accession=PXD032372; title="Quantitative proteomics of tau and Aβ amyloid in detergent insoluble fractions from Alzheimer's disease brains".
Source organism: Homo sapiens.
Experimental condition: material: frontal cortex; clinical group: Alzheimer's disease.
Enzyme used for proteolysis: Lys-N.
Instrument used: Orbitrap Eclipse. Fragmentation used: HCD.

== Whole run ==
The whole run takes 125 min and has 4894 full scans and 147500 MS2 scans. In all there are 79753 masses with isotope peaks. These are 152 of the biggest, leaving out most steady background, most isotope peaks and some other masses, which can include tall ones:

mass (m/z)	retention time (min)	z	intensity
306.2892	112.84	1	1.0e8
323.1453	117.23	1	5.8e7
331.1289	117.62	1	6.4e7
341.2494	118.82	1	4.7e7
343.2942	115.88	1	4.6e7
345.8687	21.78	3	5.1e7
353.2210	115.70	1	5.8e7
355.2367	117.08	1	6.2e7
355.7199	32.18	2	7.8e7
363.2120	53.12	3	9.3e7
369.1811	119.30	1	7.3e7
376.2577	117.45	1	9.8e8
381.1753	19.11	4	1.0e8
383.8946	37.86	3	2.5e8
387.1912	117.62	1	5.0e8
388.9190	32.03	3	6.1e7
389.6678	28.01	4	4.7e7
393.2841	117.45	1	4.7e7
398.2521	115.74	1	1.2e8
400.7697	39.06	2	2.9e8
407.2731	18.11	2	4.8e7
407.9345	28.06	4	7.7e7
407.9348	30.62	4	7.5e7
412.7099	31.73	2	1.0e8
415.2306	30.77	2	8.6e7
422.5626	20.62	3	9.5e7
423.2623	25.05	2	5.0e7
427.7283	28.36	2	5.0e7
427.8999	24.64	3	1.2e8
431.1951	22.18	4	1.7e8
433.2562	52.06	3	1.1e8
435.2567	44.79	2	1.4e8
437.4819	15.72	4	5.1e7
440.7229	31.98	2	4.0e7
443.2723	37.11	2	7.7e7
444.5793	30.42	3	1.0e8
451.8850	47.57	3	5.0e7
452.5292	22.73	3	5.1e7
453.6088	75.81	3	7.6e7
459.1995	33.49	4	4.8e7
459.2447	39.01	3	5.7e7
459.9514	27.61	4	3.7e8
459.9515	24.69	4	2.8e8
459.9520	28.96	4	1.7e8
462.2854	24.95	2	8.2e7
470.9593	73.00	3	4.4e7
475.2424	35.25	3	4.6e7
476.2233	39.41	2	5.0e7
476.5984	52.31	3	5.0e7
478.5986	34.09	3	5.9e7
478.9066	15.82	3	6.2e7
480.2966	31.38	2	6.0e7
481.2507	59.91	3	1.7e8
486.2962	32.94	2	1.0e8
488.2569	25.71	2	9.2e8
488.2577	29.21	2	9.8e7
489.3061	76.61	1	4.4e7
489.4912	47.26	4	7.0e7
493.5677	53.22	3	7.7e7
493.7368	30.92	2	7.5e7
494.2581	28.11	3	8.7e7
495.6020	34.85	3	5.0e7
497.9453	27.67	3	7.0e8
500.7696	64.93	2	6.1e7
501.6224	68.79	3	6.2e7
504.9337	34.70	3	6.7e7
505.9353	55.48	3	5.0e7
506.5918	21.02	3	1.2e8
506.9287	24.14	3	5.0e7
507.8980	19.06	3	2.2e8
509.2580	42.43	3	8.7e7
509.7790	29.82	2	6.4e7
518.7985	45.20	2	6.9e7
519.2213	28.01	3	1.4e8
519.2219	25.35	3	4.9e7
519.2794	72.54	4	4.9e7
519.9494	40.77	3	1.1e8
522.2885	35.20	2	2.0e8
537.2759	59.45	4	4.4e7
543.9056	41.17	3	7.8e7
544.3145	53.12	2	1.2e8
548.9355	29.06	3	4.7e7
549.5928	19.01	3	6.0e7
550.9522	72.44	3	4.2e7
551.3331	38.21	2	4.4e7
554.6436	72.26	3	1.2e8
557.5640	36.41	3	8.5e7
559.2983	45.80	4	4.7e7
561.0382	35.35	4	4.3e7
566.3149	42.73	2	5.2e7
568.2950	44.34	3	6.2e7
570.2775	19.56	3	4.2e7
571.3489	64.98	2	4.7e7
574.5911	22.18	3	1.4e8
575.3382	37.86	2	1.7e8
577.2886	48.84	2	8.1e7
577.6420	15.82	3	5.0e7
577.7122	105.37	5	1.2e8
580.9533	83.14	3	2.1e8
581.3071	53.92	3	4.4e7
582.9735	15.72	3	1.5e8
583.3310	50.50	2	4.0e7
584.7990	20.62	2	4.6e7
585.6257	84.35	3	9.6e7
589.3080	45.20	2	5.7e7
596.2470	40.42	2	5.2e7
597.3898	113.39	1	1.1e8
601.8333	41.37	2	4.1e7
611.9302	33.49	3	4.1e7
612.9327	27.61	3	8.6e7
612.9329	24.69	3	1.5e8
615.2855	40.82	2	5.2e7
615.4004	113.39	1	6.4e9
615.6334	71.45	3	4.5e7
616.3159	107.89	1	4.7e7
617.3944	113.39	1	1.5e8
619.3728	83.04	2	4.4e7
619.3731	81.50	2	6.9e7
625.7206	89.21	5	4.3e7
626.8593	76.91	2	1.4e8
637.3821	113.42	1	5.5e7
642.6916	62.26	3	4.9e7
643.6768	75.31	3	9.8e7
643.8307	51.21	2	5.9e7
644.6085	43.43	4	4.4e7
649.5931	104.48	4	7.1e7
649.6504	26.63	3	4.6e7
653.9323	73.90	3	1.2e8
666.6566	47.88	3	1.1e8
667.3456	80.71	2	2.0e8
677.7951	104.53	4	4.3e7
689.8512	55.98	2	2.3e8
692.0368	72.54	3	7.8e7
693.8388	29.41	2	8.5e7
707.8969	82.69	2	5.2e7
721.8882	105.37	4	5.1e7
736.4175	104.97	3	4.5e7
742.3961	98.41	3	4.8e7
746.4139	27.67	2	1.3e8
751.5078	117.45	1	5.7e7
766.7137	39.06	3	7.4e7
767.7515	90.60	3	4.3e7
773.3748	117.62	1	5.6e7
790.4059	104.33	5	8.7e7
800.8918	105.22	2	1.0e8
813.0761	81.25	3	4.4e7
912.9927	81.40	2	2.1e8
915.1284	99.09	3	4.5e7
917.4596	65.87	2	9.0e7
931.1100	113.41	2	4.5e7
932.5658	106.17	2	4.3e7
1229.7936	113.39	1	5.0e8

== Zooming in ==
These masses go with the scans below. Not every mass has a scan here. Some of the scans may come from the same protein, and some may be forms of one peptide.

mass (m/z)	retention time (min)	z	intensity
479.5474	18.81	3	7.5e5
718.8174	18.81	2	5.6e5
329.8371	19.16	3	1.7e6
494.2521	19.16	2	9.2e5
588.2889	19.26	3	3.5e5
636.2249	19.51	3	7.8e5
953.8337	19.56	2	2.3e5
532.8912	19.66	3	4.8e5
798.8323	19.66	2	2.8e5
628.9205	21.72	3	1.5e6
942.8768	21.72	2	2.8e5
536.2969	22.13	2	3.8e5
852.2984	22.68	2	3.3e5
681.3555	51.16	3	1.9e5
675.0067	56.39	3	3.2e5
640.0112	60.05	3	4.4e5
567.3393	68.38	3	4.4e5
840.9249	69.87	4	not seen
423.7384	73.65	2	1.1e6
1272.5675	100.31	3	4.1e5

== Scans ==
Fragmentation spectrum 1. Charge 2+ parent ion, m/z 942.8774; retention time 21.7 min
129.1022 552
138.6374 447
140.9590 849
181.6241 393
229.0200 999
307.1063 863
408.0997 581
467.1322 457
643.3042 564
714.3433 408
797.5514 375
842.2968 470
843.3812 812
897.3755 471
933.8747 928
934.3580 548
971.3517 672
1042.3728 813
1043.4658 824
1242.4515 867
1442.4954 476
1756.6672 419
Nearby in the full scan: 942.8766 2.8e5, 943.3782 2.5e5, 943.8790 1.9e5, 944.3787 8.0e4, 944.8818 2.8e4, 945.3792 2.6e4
Marked peaks: precursor-H2O^2+ at 933.8747, y10 at 1242.4515, y2 at 307.1063, b11 at 1043.4658, y8 at 1042.3728, b9 at 843.3812, y7 at 971.3517, internal-C(cam)SC(cam) at 408.0997, b7 at 643.3042, precursor-NH3^2+ at 934.3580, y6 at 842.2968, y3 at 467.1322, y16 at 1756.6672, b8 at 714.3433
Proposed peptide: KGGEAAEAEAEKC(cam)SC(cam)C(cam)Q, 99%
Source protein: Metallothionein-3 (MT3, P25713)

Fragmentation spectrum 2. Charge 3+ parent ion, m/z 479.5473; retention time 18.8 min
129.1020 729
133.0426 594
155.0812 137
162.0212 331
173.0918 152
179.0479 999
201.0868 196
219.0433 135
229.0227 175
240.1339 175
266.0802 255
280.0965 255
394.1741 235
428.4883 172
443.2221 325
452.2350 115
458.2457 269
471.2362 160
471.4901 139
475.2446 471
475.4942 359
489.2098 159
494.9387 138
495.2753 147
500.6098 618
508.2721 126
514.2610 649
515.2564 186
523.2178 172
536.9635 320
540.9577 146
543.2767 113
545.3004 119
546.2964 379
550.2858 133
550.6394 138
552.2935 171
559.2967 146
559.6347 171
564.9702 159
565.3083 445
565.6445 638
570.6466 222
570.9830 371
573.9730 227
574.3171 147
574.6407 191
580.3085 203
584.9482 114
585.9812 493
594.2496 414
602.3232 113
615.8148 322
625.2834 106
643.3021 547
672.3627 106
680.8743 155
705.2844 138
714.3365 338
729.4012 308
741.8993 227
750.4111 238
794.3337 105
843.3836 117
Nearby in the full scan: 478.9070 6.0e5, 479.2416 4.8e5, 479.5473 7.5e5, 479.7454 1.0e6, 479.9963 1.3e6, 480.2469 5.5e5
Against scan 1, the neutral mass is about 448.12 Da lighter. Recurring here: scan 1's b7, b8 and b9. Moved by the same mass: that scan's y6 to 394.1741 (y3 here), y8 to 594.2496 (y5 here), y10 to 794.3337 (y7 here).
Marked peaks: b6 at 514.2610, Imm-C(cam) at 133.0426, b7 at 643.3021, y5 at 594.2496, b8 at 714.3365, b5 at 443.2221, y2 at 266.0802, y3 at 394.1741, y4 at 523.2178, internal-AEKC(cam) at 489.2098, y6-H2O at 705.2844, b9 at 843.3836, y7 at 794.3337
Proposed peptide: KGGEAAEAEAEKC(cam)S, 99%
Source protein: Metallothionein-3 (MT3, P25713)

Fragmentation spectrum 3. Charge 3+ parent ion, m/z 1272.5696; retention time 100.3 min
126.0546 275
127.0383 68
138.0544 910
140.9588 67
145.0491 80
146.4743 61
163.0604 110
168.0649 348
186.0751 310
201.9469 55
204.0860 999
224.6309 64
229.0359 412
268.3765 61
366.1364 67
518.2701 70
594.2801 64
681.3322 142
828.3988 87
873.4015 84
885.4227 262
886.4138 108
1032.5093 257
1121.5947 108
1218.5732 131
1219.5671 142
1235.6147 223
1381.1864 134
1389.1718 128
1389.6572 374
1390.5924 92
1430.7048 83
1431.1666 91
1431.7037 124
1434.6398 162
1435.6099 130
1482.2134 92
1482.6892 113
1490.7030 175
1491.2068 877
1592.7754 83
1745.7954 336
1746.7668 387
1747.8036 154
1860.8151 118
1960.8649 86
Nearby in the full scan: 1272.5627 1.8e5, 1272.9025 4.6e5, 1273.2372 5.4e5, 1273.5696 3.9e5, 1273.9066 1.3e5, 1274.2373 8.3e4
Marked peaks: HexNAc at 204.0860, HexNAc fragment at 138.0544, HexNAc-2H2O at 168.0649, y15 at 1745.7954, HexNAc-H2O at 186.0751, y8 at 885.4227, Y1^2+ at 1490.7030, y12 at 1434.6398, y6 at 681.3322, y10 isotope at 1219.5671, y10 at 1218.5732, Y0^2+ at 1389.1718, b13 isotope at 1431.7037, y16 at 1860.8151, y7 at 828.3988, y15^2+ at 873.4015, b13 at 1430.7048, y5 at 518.2701, HexHexNAc at 366.1364
Proposed peptide: KFLNDSIVDPVDSEWFGFYRSGQA carrying about 1038 Da of N-glycan of unsettled composition, 90%
Source protein: Palmitoyl-protein thioesterase 1 (PPT1, P50897)

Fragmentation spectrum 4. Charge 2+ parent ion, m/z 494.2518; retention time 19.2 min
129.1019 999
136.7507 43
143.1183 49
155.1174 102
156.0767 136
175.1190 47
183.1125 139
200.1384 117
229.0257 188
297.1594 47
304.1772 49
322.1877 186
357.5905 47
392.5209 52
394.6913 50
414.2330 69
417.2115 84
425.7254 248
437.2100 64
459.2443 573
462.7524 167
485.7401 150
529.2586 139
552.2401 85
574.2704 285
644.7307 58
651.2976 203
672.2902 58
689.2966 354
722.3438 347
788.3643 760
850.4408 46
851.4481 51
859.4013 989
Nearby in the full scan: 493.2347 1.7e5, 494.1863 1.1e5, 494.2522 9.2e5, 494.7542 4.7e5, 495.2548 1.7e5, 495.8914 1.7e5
Marked peaks: y7 at 859.4013, y6 at 788.3643, y3 at 459.2443, y5 at 689.2966, y4 at 574.2704, precursor-NH3^2+ at 485.7401, b5 at 529.2586, b2-NH3 at 183.1125, y1 at 156.0767, b2 at 200.1384, b4 at 414.2330, internal-FR at 304.1772
Proposed peptide: KAVDDFRH, 99%
Source protein: V-type proton ATPase subunit C 1 (ATP6V1C1, P21283)

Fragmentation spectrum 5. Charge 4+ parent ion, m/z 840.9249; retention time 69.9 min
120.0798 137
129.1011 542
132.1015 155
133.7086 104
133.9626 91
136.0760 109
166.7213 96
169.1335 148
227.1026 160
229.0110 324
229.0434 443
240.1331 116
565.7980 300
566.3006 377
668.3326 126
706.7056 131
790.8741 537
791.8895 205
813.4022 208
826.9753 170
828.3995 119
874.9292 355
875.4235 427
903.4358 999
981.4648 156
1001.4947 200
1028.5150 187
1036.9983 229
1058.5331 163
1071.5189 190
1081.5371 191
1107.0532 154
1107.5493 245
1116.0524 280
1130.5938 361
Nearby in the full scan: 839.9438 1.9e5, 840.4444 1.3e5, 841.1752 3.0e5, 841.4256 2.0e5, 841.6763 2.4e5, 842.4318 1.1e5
Marked peaks: b17^2+ at 903.4358, b14^2+ at 790.8741, b16^2+ isotope at 875.4235, y10^2+ isotope at 566.3006, y10 at 1130.5938, b16^2+ at 874.9292, y10^2+ at 565.7980, b22^2+ at 1116.0524, b22-NH3^2+ at 1107.5493, b20^2+ at 1036.9983, b9 at 1001.4947, b21-H2O^2+ at 1071.5189, b20-NH3^2+ at 1028.5150, internal-PE at 227.1026, y1 at 132.1015, b22-H2O^2+ at 1107.0532
Proposed peptide: KSEEETSPLVTHQNPAGPVASAPELESKESVL, 60%; alternatively something else, 40%
Source protein: Neutral amino acid transporter A (SLC1A4, P43007), if the peptide is right

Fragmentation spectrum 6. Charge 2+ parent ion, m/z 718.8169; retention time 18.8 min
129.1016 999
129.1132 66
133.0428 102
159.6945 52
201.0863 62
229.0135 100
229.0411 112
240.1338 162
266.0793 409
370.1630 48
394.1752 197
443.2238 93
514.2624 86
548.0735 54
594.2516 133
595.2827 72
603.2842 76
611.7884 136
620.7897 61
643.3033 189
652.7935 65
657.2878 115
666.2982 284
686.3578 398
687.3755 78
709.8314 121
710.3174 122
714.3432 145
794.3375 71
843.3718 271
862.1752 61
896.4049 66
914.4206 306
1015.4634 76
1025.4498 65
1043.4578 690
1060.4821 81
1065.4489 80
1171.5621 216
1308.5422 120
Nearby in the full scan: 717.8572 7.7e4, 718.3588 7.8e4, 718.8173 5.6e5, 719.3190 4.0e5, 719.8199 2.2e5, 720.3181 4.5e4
The same neutral mass as scan 2, at another charge and at about the same time. Recurring here: scan 2's b6, b7, b8, b9, y2, y3, y5 and y7.
Marked peaks: b11 at 1043.4578, y2 at 266.0793, b10 at 914.4206, b13^2+ at 666.2982, b9 at 843.3718, b12 at 1171.5621, y3 at 394.1752, b7 at 643.3033, b8 at 714.3432, y5 at 594.2516, precursor-NH3^2+ at 710.3174, y13 at 1308.5422, b13-H2O^2+ at 657.2878, Imm-C(cam) at 133.0428, b5 at 443.2238, b6 at 514.2624, y10 at 1065.4489, a11 at 1015.4634, y7 at 794.3375, b10-H2O at 896.4049, b11-H2O at 1025.4498, internal-EA at 201.0863
Proposed peptide: KGGEAAEAEAEKC(cam)S, 99%
Source protein: Metallothionein-3 (MT3, P25713)

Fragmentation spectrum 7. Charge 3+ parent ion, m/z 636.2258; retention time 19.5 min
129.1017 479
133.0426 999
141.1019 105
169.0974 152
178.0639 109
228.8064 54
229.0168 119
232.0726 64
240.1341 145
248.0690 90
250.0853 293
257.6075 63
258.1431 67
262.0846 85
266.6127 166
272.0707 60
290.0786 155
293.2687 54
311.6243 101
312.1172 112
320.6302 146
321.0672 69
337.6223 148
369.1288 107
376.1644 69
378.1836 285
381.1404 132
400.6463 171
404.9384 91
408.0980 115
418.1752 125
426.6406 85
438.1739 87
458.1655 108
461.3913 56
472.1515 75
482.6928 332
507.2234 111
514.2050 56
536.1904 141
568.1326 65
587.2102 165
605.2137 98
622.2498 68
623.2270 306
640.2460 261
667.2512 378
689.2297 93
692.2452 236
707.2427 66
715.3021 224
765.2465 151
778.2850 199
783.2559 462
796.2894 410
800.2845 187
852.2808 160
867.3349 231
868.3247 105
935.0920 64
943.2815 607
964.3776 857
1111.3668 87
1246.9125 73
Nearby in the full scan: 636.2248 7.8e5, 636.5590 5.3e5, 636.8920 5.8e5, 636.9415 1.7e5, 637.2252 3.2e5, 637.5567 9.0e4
Marked peaks: Imm-C(cam) at 133.0426, y8 at 964.3776, b7 at 943.2815, b6 at 783.2559, y6 at 796.2894, y5 at 667.2512, y8^2+ at 482.6928, b5 at 623.2270, y2 at 250.0853, y3 at 378.1836, y7 at 867.3349, internal-PAEC(cam)EK at 715.3021, y6-H2O at 778.2850, internal-PAEC(cam)E at 587.2102, internal-EC(cam) at 290.0786, internal-PA at 169.0974, b12^2+ at 765.2465, internal-EK-H2O at 240.1341, b4 at 536.1904, internal-C(cam)EK at 418.1752, internal-SC(cam)C(cam) at 408.0980, b5^2+ at 312.1172, y4 at 507.2234, internal-C(cam)PAE at 458.1655, internal-PA-CO at 141.1019, b5-H2O at 605.2137, internal-SC(cam) at 248.0690, b9 at 1111.3668, internal-EC(cam)-CO at 262.0846, b7^2+ at 472.1515, internal-C(cam)C(cam) at 321.0672, b3 at 376.1644, internal-EK at 258.1431, internal-C(cam)C(cam)SC(cam) at 568.1326, y2-H2O at 232.0726, internal-EC(cam)-H2O at 272.0707
Proposed peptide: KSC(cam)C(cam)SC(cam)C(cam)PAEC(cam)EKC(cam)A, 99%
Source protein: Metallothionein-3 (MT3, P25713)

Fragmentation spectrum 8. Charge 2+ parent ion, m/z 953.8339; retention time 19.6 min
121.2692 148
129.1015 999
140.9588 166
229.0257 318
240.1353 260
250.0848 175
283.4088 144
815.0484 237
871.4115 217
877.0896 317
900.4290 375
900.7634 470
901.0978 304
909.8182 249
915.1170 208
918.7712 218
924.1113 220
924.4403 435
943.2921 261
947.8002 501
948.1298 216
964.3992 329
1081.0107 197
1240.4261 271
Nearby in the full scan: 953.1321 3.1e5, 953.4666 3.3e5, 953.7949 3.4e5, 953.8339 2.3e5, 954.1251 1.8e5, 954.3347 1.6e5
Same neutral mass as scan 7, at another charge and at about the same time. The peaks in common include scan 7's b7, y2 and y8.
Marked peaks: y8 at 964.3992, b10 at 1240.4261, b7 at 943.2921, y2 at 250.0848
Proposed peptide: KSC(cam)C(cam)SC(cam)C(cam)PAEC(cam)EKC(cam)A, 60%; alternatively something else, 40%
Source protein: Metallothionein-3 (MT3, P25713), if the peptide is right

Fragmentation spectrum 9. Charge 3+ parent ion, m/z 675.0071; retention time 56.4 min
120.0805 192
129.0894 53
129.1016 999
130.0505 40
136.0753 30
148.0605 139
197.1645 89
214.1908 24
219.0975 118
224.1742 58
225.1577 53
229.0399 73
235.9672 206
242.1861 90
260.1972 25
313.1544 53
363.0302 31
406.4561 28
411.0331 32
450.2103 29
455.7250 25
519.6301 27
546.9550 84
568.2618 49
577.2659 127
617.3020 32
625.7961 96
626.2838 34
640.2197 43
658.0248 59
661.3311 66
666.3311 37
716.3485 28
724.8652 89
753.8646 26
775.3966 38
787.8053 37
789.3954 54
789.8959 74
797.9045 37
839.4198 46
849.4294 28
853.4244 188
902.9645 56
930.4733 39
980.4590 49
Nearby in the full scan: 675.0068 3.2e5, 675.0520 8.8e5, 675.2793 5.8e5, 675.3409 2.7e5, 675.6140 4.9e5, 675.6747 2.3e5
Marked peaks: Imm-F at 120.0805, b15^2+ at 853.4244, y1 at 148.0605, y2 at 219.0975, b14^2+ isotope at 789.8959, b16^2+ at 902.9645, b14^2+ at 789.3954, b9 at 980.4590, y1-H2O at 130.0505, y8 at 930.4733
Proposed peptide: KVSSQSFSEIERQAQVAE, 90%
Source protein: ADP-ribosylation factor GTPase-activating protein 2 (ARFGAP2, Q8N6H7)

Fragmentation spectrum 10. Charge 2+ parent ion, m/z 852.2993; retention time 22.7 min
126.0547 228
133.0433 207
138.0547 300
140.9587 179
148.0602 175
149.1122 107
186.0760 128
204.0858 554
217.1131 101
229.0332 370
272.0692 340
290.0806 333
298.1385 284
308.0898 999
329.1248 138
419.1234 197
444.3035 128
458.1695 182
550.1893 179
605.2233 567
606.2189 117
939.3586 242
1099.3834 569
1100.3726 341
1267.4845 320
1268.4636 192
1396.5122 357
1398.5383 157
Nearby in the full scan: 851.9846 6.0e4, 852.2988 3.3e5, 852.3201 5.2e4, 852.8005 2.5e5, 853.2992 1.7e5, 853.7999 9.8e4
Marked peaks: y2 at 308.0898, b8 at 1099.3834, y5 at 605.2233, b11 at 1396.5122, y2-H2O at 290.0806, b10 at 1267.4845, internal-PAE at 298.1385, b7 at 939.3586, Imm-C(cam) at 133.0433, y3-H2O at 419.1234, internal-C(cam)PAE at 458.1695, b8^2+ at 550.1893, y1 at 148.0602
Proposed peptide: (fo)-KKSC(cam)C(cam)SC(cam)C(cam)PAEC(cam)E, 30%; alternatively something else, 70%
Source protein: Metallothionein-3 (MT3, P25713), if the peptide is right

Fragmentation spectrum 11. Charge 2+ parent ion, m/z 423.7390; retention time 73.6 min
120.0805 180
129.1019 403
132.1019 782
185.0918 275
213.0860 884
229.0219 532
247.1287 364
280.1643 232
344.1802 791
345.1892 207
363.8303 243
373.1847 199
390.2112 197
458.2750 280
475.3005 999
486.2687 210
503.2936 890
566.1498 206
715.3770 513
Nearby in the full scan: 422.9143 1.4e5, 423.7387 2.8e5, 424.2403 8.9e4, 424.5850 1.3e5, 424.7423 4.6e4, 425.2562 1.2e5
Marked peaks: a4 at 475.3005, b4 at 503.2936, internal-PD at 213.0860, y3 at 344.1802, y1 at 132.1019, b6 at 715.3770, y2 at 247.1287, internal-PD-CO at 185.0918, b4-NH3 at 486.2687, b3-NH3 at 373.1847, b3 at 390.2112, Imm-F at 120.0805
Proposed peptide: KFNIPDL, 98%
Source protein: V-type proton ATPase subunit C 1 (ATP6V1C1, P21283)

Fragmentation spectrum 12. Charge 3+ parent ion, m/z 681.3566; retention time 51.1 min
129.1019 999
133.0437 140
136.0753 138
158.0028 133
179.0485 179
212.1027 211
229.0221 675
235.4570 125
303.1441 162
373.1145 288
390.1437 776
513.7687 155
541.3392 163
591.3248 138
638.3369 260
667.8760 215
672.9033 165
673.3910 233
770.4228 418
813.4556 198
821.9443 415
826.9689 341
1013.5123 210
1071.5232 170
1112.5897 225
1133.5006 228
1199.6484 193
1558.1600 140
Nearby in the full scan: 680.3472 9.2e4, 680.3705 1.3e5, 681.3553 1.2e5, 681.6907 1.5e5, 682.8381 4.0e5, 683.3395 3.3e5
Marked peaks: b2^2+ at 129.1019, y3 at 390.1437, b14^2+ at 770.4228, b15^2+ at 826.9689, y3-NH3 at 373.1145, b10 at 1112.5897, internal-PN at 212.1027, b9 at 1013.5123, b7 at 813.4556, y1 at 179.0485, Imm-C(cam) at 133.0437
Proposed peptide: KKGEQELAEVKVEAIPNC(cam), 90%
Source protein: Neutral amino acid transporter A (SLC1A4, P43007)

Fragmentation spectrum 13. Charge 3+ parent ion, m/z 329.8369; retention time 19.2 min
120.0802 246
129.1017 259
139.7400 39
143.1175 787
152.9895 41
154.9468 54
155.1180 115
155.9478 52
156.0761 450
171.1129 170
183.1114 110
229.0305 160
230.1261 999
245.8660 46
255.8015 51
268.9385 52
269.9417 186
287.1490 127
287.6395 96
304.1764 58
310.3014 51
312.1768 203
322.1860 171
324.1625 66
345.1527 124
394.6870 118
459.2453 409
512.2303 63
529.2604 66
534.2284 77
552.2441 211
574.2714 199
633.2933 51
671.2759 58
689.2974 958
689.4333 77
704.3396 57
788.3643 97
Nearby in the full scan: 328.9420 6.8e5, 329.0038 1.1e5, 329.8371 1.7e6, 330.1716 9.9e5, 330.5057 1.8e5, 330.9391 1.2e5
The same neutral mass as scan 4, in a different charge state and at about the same time. Shared peaks include scan 4's b5, y1, y3, y4, y5 and y6.
Marked peaks: y3^2+ at 230.1261, y5 at 689.2974, internal-AV-CO at 143.1175, y1 at 156.0761, y3 at 459.2453, Imm-F at 120.0802, y2 at 312.1768, y4 at 574.2714, internal-AV at 171.1129, y5^2+ at 345.1527, y6^2+ at 394.6870, b2-NH3 at 183.1114, y6 at 788.3643, y4^2+ at 287.6395, internal-DDFR at 534.2284, precursor-NH3^3+ at 324.1625, b5 at 529.2604, b5-NH3 at 512.2303, internal-FR at 304.1764
Proposed peptide: KAVDDFRH, 99%
Source protein: V-type proton ATPase subunit C 1 (ATP6V1C1, P21283)

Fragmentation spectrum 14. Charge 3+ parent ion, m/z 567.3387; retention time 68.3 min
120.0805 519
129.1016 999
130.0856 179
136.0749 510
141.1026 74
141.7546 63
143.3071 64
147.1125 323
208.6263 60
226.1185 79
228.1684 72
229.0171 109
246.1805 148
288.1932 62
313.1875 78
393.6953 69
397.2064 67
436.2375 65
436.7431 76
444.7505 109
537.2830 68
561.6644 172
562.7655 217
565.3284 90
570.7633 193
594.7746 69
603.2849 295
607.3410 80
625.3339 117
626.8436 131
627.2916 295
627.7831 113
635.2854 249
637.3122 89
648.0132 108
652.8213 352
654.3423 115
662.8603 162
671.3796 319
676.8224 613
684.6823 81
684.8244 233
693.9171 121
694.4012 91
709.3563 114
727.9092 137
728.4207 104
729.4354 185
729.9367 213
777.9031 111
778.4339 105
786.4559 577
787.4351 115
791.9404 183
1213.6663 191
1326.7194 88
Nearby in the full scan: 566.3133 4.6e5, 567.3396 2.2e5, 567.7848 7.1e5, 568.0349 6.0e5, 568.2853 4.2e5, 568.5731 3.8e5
Marked peaks: y1-H2O at 129.1016, y15^2+ at 786.4559, y1 at 147.1125, b13^2+ at 671.3796, y14^2+ isotope at 729.9367, y14^2+ at 729.4354, y1-NH3 at 130.0856, precursor-NH3^3+ at 561.6644, b13-NH3^2+ at 662.8603, y2 at 246.1805, y13^2+ at 693.9171, b2-NH3 at 226.1185, y2-H2O at 228.1684
Proposed peptide: KNAGSLLTRSLAEIVK, 90%
Source protein: V-type proton ATPase subunit C 1 (ATP6V1C1, P21283)

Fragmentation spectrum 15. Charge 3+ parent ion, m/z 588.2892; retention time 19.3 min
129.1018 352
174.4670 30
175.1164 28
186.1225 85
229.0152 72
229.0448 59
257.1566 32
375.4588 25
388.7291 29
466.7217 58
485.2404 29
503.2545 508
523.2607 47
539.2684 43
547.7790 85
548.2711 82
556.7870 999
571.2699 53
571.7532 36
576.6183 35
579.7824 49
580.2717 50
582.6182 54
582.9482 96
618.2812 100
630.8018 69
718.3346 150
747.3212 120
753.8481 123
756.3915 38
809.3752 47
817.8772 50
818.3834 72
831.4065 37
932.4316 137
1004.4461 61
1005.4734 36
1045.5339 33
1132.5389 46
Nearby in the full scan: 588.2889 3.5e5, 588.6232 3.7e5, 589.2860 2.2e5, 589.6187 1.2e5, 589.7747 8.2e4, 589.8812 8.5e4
Marked peaks: y5 at 503.2545, b7 at 718.3346, y9 at 932.4316, y15^2+ at 753.8481, y7 at 747.3212, y6 at 618.2812, precursor-NH3^3+ isotope at 582.9482, internal-GK at 186.1225, y16^2+ isotope at 818.3834, b12^2+ at 630.8018, y9^2+ at 466.7217, precursor-NH3^3+ at 582.6182, y16^2+ at 817.8772, y10^2+ at 523.2607, y16-NH3^2+ at 809.3752, y11 at 1132.5389, b8 at 831.4065, y10 at 1045.5339, b2 at 257.1566, y5-H2O at 485.2404, y1 at 175.1164
Proposed peptide: KQADSTSIGKEDPGSSR, 99%
Source protein: G protein-regulated inducer of neurite outgrowth 1 (GPRIN1, Q7Z2K8)

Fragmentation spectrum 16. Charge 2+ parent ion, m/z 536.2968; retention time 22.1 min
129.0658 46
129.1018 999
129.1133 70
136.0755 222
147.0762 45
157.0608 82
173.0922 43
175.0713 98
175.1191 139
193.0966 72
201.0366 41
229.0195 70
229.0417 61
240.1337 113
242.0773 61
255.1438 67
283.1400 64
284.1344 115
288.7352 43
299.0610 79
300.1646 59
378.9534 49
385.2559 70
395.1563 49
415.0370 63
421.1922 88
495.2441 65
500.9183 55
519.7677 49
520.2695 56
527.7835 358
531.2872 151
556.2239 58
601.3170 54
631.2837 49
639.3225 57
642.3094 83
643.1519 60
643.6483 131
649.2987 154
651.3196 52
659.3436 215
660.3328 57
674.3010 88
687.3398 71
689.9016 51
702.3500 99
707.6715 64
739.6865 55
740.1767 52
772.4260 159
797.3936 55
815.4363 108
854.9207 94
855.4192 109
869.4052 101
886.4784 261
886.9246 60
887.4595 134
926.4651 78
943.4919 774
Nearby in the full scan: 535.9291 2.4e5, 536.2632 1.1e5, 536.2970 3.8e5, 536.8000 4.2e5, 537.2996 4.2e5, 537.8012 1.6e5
Marked peaks: y8 at 943.4919, precursor-NH3^2+ at 527.7835, y7 at 886.4784, y5 at 659.3436, y6 at 772.4260, y4 at 531.2872, y1 at 175.1191, y5-NH3 at 642.3094, y8-NH3 at 926.4651, Imm-R at 129.1133, b3-NH3 at 283.1400, b3 at 300.1646
Proposed peptide: KGNLQNLER, 99%
Source protein: V-type proton ATPase subunit C 1 (ATP6V1C1, P21283)

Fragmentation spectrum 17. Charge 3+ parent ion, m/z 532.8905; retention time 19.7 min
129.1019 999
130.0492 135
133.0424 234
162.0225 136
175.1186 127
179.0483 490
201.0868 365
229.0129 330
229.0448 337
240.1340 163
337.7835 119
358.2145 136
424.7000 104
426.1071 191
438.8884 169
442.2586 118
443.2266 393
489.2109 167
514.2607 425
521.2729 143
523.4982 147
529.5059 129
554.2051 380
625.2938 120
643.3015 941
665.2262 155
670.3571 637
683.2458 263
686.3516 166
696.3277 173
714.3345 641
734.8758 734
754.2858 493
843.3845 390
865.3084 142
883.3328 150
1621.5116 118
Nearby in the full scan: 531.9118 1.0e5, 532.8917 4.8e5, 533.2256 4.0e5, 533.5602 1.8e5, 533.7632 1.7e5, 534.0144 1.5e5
Compared with scan 2, the neutral mass is about 160.03 Da heavier. The peaks in common include that scan's b5, b6, b7, b8 and b9. Moved by the same mass: that scan's y2 to 426.1071 (y3 here), y3 to 554.2051 (y4 here), y4 to 683.2458 (y5 here), y5 to 754.2858 (y6 here).
Marked peaks: b7 at 643.3015, b8 at 714.3345, y6 at 754.2858, y1 at 179.0483, b6 at 514.2607, b5 at 443.2266, b9 at 843.3845, y4 at 554.2051, internal-EA at 201.0868, y5 at 683.2458, Imm-C(cam) at 133.0424, y3 at 426.1071, b8-H2O at 696.3277, internal-AEKC(cam) at 489.2109, y5-H2O at 665.2262, y7 at 883.3328, y7-H2O at 865.3084, b7-H2O at 625.2938
Proposed peptide: KGGEAAEAEAEKC(cam)SC(cam), 99%
Source protein: Metallothionein-3 (MT3, P25713)

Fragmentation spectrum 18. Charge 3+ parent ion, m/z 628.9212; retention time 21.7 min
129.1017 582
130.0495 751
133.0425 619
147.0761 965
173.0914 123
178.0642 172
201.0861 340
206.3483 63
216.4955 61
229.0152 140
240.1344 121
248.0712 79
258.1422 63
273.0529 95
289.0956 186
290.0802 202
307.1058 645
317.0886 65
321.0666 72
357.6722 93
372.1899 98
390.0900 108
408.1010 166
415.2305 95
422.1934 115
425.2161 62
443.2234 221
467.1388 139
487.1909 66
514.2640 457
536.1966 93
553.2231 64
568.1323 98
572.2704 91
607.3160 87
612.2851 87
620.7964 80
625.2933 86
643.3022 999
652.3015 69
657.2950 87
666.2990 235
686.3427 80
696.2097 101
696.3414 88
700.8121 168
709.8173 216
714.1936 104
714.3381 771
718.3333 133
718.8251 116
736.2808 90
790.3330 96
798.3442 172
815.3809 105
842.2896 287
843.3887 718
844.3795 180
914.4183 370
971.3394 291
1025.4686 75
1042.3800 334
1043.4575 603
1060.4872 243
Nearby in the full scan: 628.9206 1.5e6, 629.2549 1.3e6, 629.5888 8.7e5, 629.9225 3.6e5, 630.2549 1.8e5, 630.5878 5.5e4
The same neutral mass as scan 1, at another charge and at about the same time. Recurring here: scan 1's b8, b9, b11, y2, y3, y6, y7 and y8.
Marked peaks: b7 at 643.3022, y1 at 147.0761, b8 at 714.3381, y1-NH3 at 130.0495, b9 at 843.3887, y2 at 307.1058, Imm-C(cam) at 133.0425, b11 at 1043.4575, b6 at 514.2640, b10 at 914.4183, internal-EA at 201.0861, y8 at 1042.3800, y7 at 971.3394, y6 at 842.2896, b13^2+ at 666.2990, b5 at 443.2234, b14^2+ at 709.8173, y2-NH3 at 290.0802, y2-H2O at 289.0956, b14-H2O^2+ at 700.8121, internal-C(cam)SC(cam) at 408.1010, y3 at 467.1388, internal-EA-CO at 173.0914, internal-EK-H2O at 240.1344, b9^2+ at 422.1934, internal-C(cam)SC(cam)-H2O at 390.0900, a9 at 815.3809, y5 at 714.1936, b4 at 372.1899, internal-C(cam)SC(cam)C(cam) at 568.1323, a5 at 415.2305, internal-KC(cam)SC(cam) at 536.1966, b8^2+ at 357.6722, b8-H2O at 696.3414, b13-H2O^2+ at 657.2950, b7-H2O at 625.2933, a8 at 686.3427, internal-C(cam)S at 248.0712, b11-H2O at 1025.4686, internal-C(cam)C(cam) at 321.0666, internal-EK at 258.1422, b5-H2O at 425.2161
Proposed peptide: KGGEAAEAEAEKC(cam)SC(cam)C(cam)Q, 99%
Source protein: Metallothionein-3 (MT3, P25713)

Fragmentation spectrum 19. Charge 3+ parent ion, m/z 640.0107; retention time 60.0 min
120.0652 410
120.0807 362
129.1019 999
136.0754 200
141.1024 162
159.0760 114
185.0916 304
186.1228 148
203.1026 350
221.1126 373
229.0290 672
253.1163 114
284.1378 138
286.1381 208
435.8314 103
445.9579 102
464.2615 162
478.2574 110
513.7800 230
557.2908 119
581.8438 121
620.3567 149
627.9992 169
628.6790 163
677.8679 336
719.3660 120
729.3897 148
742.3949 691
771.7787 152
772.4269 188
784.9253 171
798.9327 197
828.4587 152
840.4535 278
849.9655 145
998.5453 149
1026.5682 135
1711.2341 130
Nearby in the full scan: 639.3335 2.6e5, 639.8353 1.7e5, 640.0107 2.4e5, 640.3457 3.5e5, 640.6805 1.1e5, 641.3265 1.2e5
Marked peaks: b13^2+ at 742.3949, y1 at 120.0652, y2 at 221.1126, y2-H2O at 203.1026, b12^2+ at 677.8679, b15-H2O^2+ at 840.4535, b14^2+ at 798.9327, b11^2+ at 620.3567
Proposed peptide: KLASQNISRLQDELTTT, 90%
Source protein: Protein phosphatase 1 regulatory subunit 21 (PPP1R21, Q6ZMI0)

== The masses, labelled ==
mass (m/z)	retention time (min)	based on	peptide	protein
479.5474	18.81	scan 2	KGGEAAEAEAEKC(cam)S	MT3
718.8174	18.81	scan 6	KGGEAAEAEAEKC(cam)S	MT3
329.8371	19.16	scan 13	KAVDDFRH	ATP6V1C1
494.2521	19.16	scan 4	KAVDDFRH	ATP6V1C1
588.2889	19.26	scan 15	KQADSTSIGKEDPGSSR	GPRIN1
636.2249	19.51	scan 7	KSC(cam)C(cam)SC(cam)C(cam)PAEC(cam)EKC(cam)A	MT3
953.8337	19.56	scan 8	KSC(cam)C(cam)SC(cam)C(cam)PAEC(cam)EKC(cam)A (uncertain)	MT3, if the peptide is right
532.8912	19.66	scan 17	KGGEAAEAEAEKC(cam)SC(cam)	MT3
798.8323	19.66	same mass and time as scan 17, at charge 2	KGGEAAEAEAEKC(cam)SC(cam)	MT3
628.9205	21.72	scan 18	KGGEAAEAEAEKC(cam)SC(cam)C(cam)Q	MT3
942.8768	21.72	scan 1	KGGEAAEAEAEKC(cam)SC(cam)C(cam)Q	MT3
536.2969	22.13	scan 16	KGNLQNLER	ATP6V1C1
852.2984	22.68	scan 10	(fo)-KKSC(cam)C(cam)SC(cam)C(cam)PAEC(cam)E (only a guess)	MT3, if the peptide is right
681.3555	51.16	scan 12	KKGEQELAEVKVEAIPNC(cam)	SLC1A4
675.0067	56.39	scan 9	KVSSQSFSEIERQAQVAE	ARFGAP2
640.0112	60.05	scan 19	KLASQNISRLQDELTTT	PPP1R21
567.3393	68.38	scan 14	KNAGSLLTRSLAEIVK	ATP6V1C1
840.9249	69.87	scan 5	KSEEETSPLVTHQNPAGPVASAPELESKESVL (uncertain)	SLC1A4, if the peptide is right
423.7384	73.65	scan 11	KFNIPDL	ATP6V1C1
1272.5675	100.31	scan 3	KFLNDSIVDPVDSEWFGFYRSGQA with an N-glycan of about 1038 Da, composition not settled	PPT1

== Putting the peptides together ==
- Scans 1, 2, 6, 7, 17 and 18: 4 peptides of Metallothionein-3 (MT3, P25713). These scans cover residues 32-46 and 52-68 of its 68 residues. Scans 8 and 10 may belong here too.
- Scans 4, 11, 13, 14 and 16: 4 peptides of V-type proton ATPase subunit C 1 (ATP6V1C1, P21283). These scans cover residues 37-43, 147-171 and 232-239 of its 382 residues.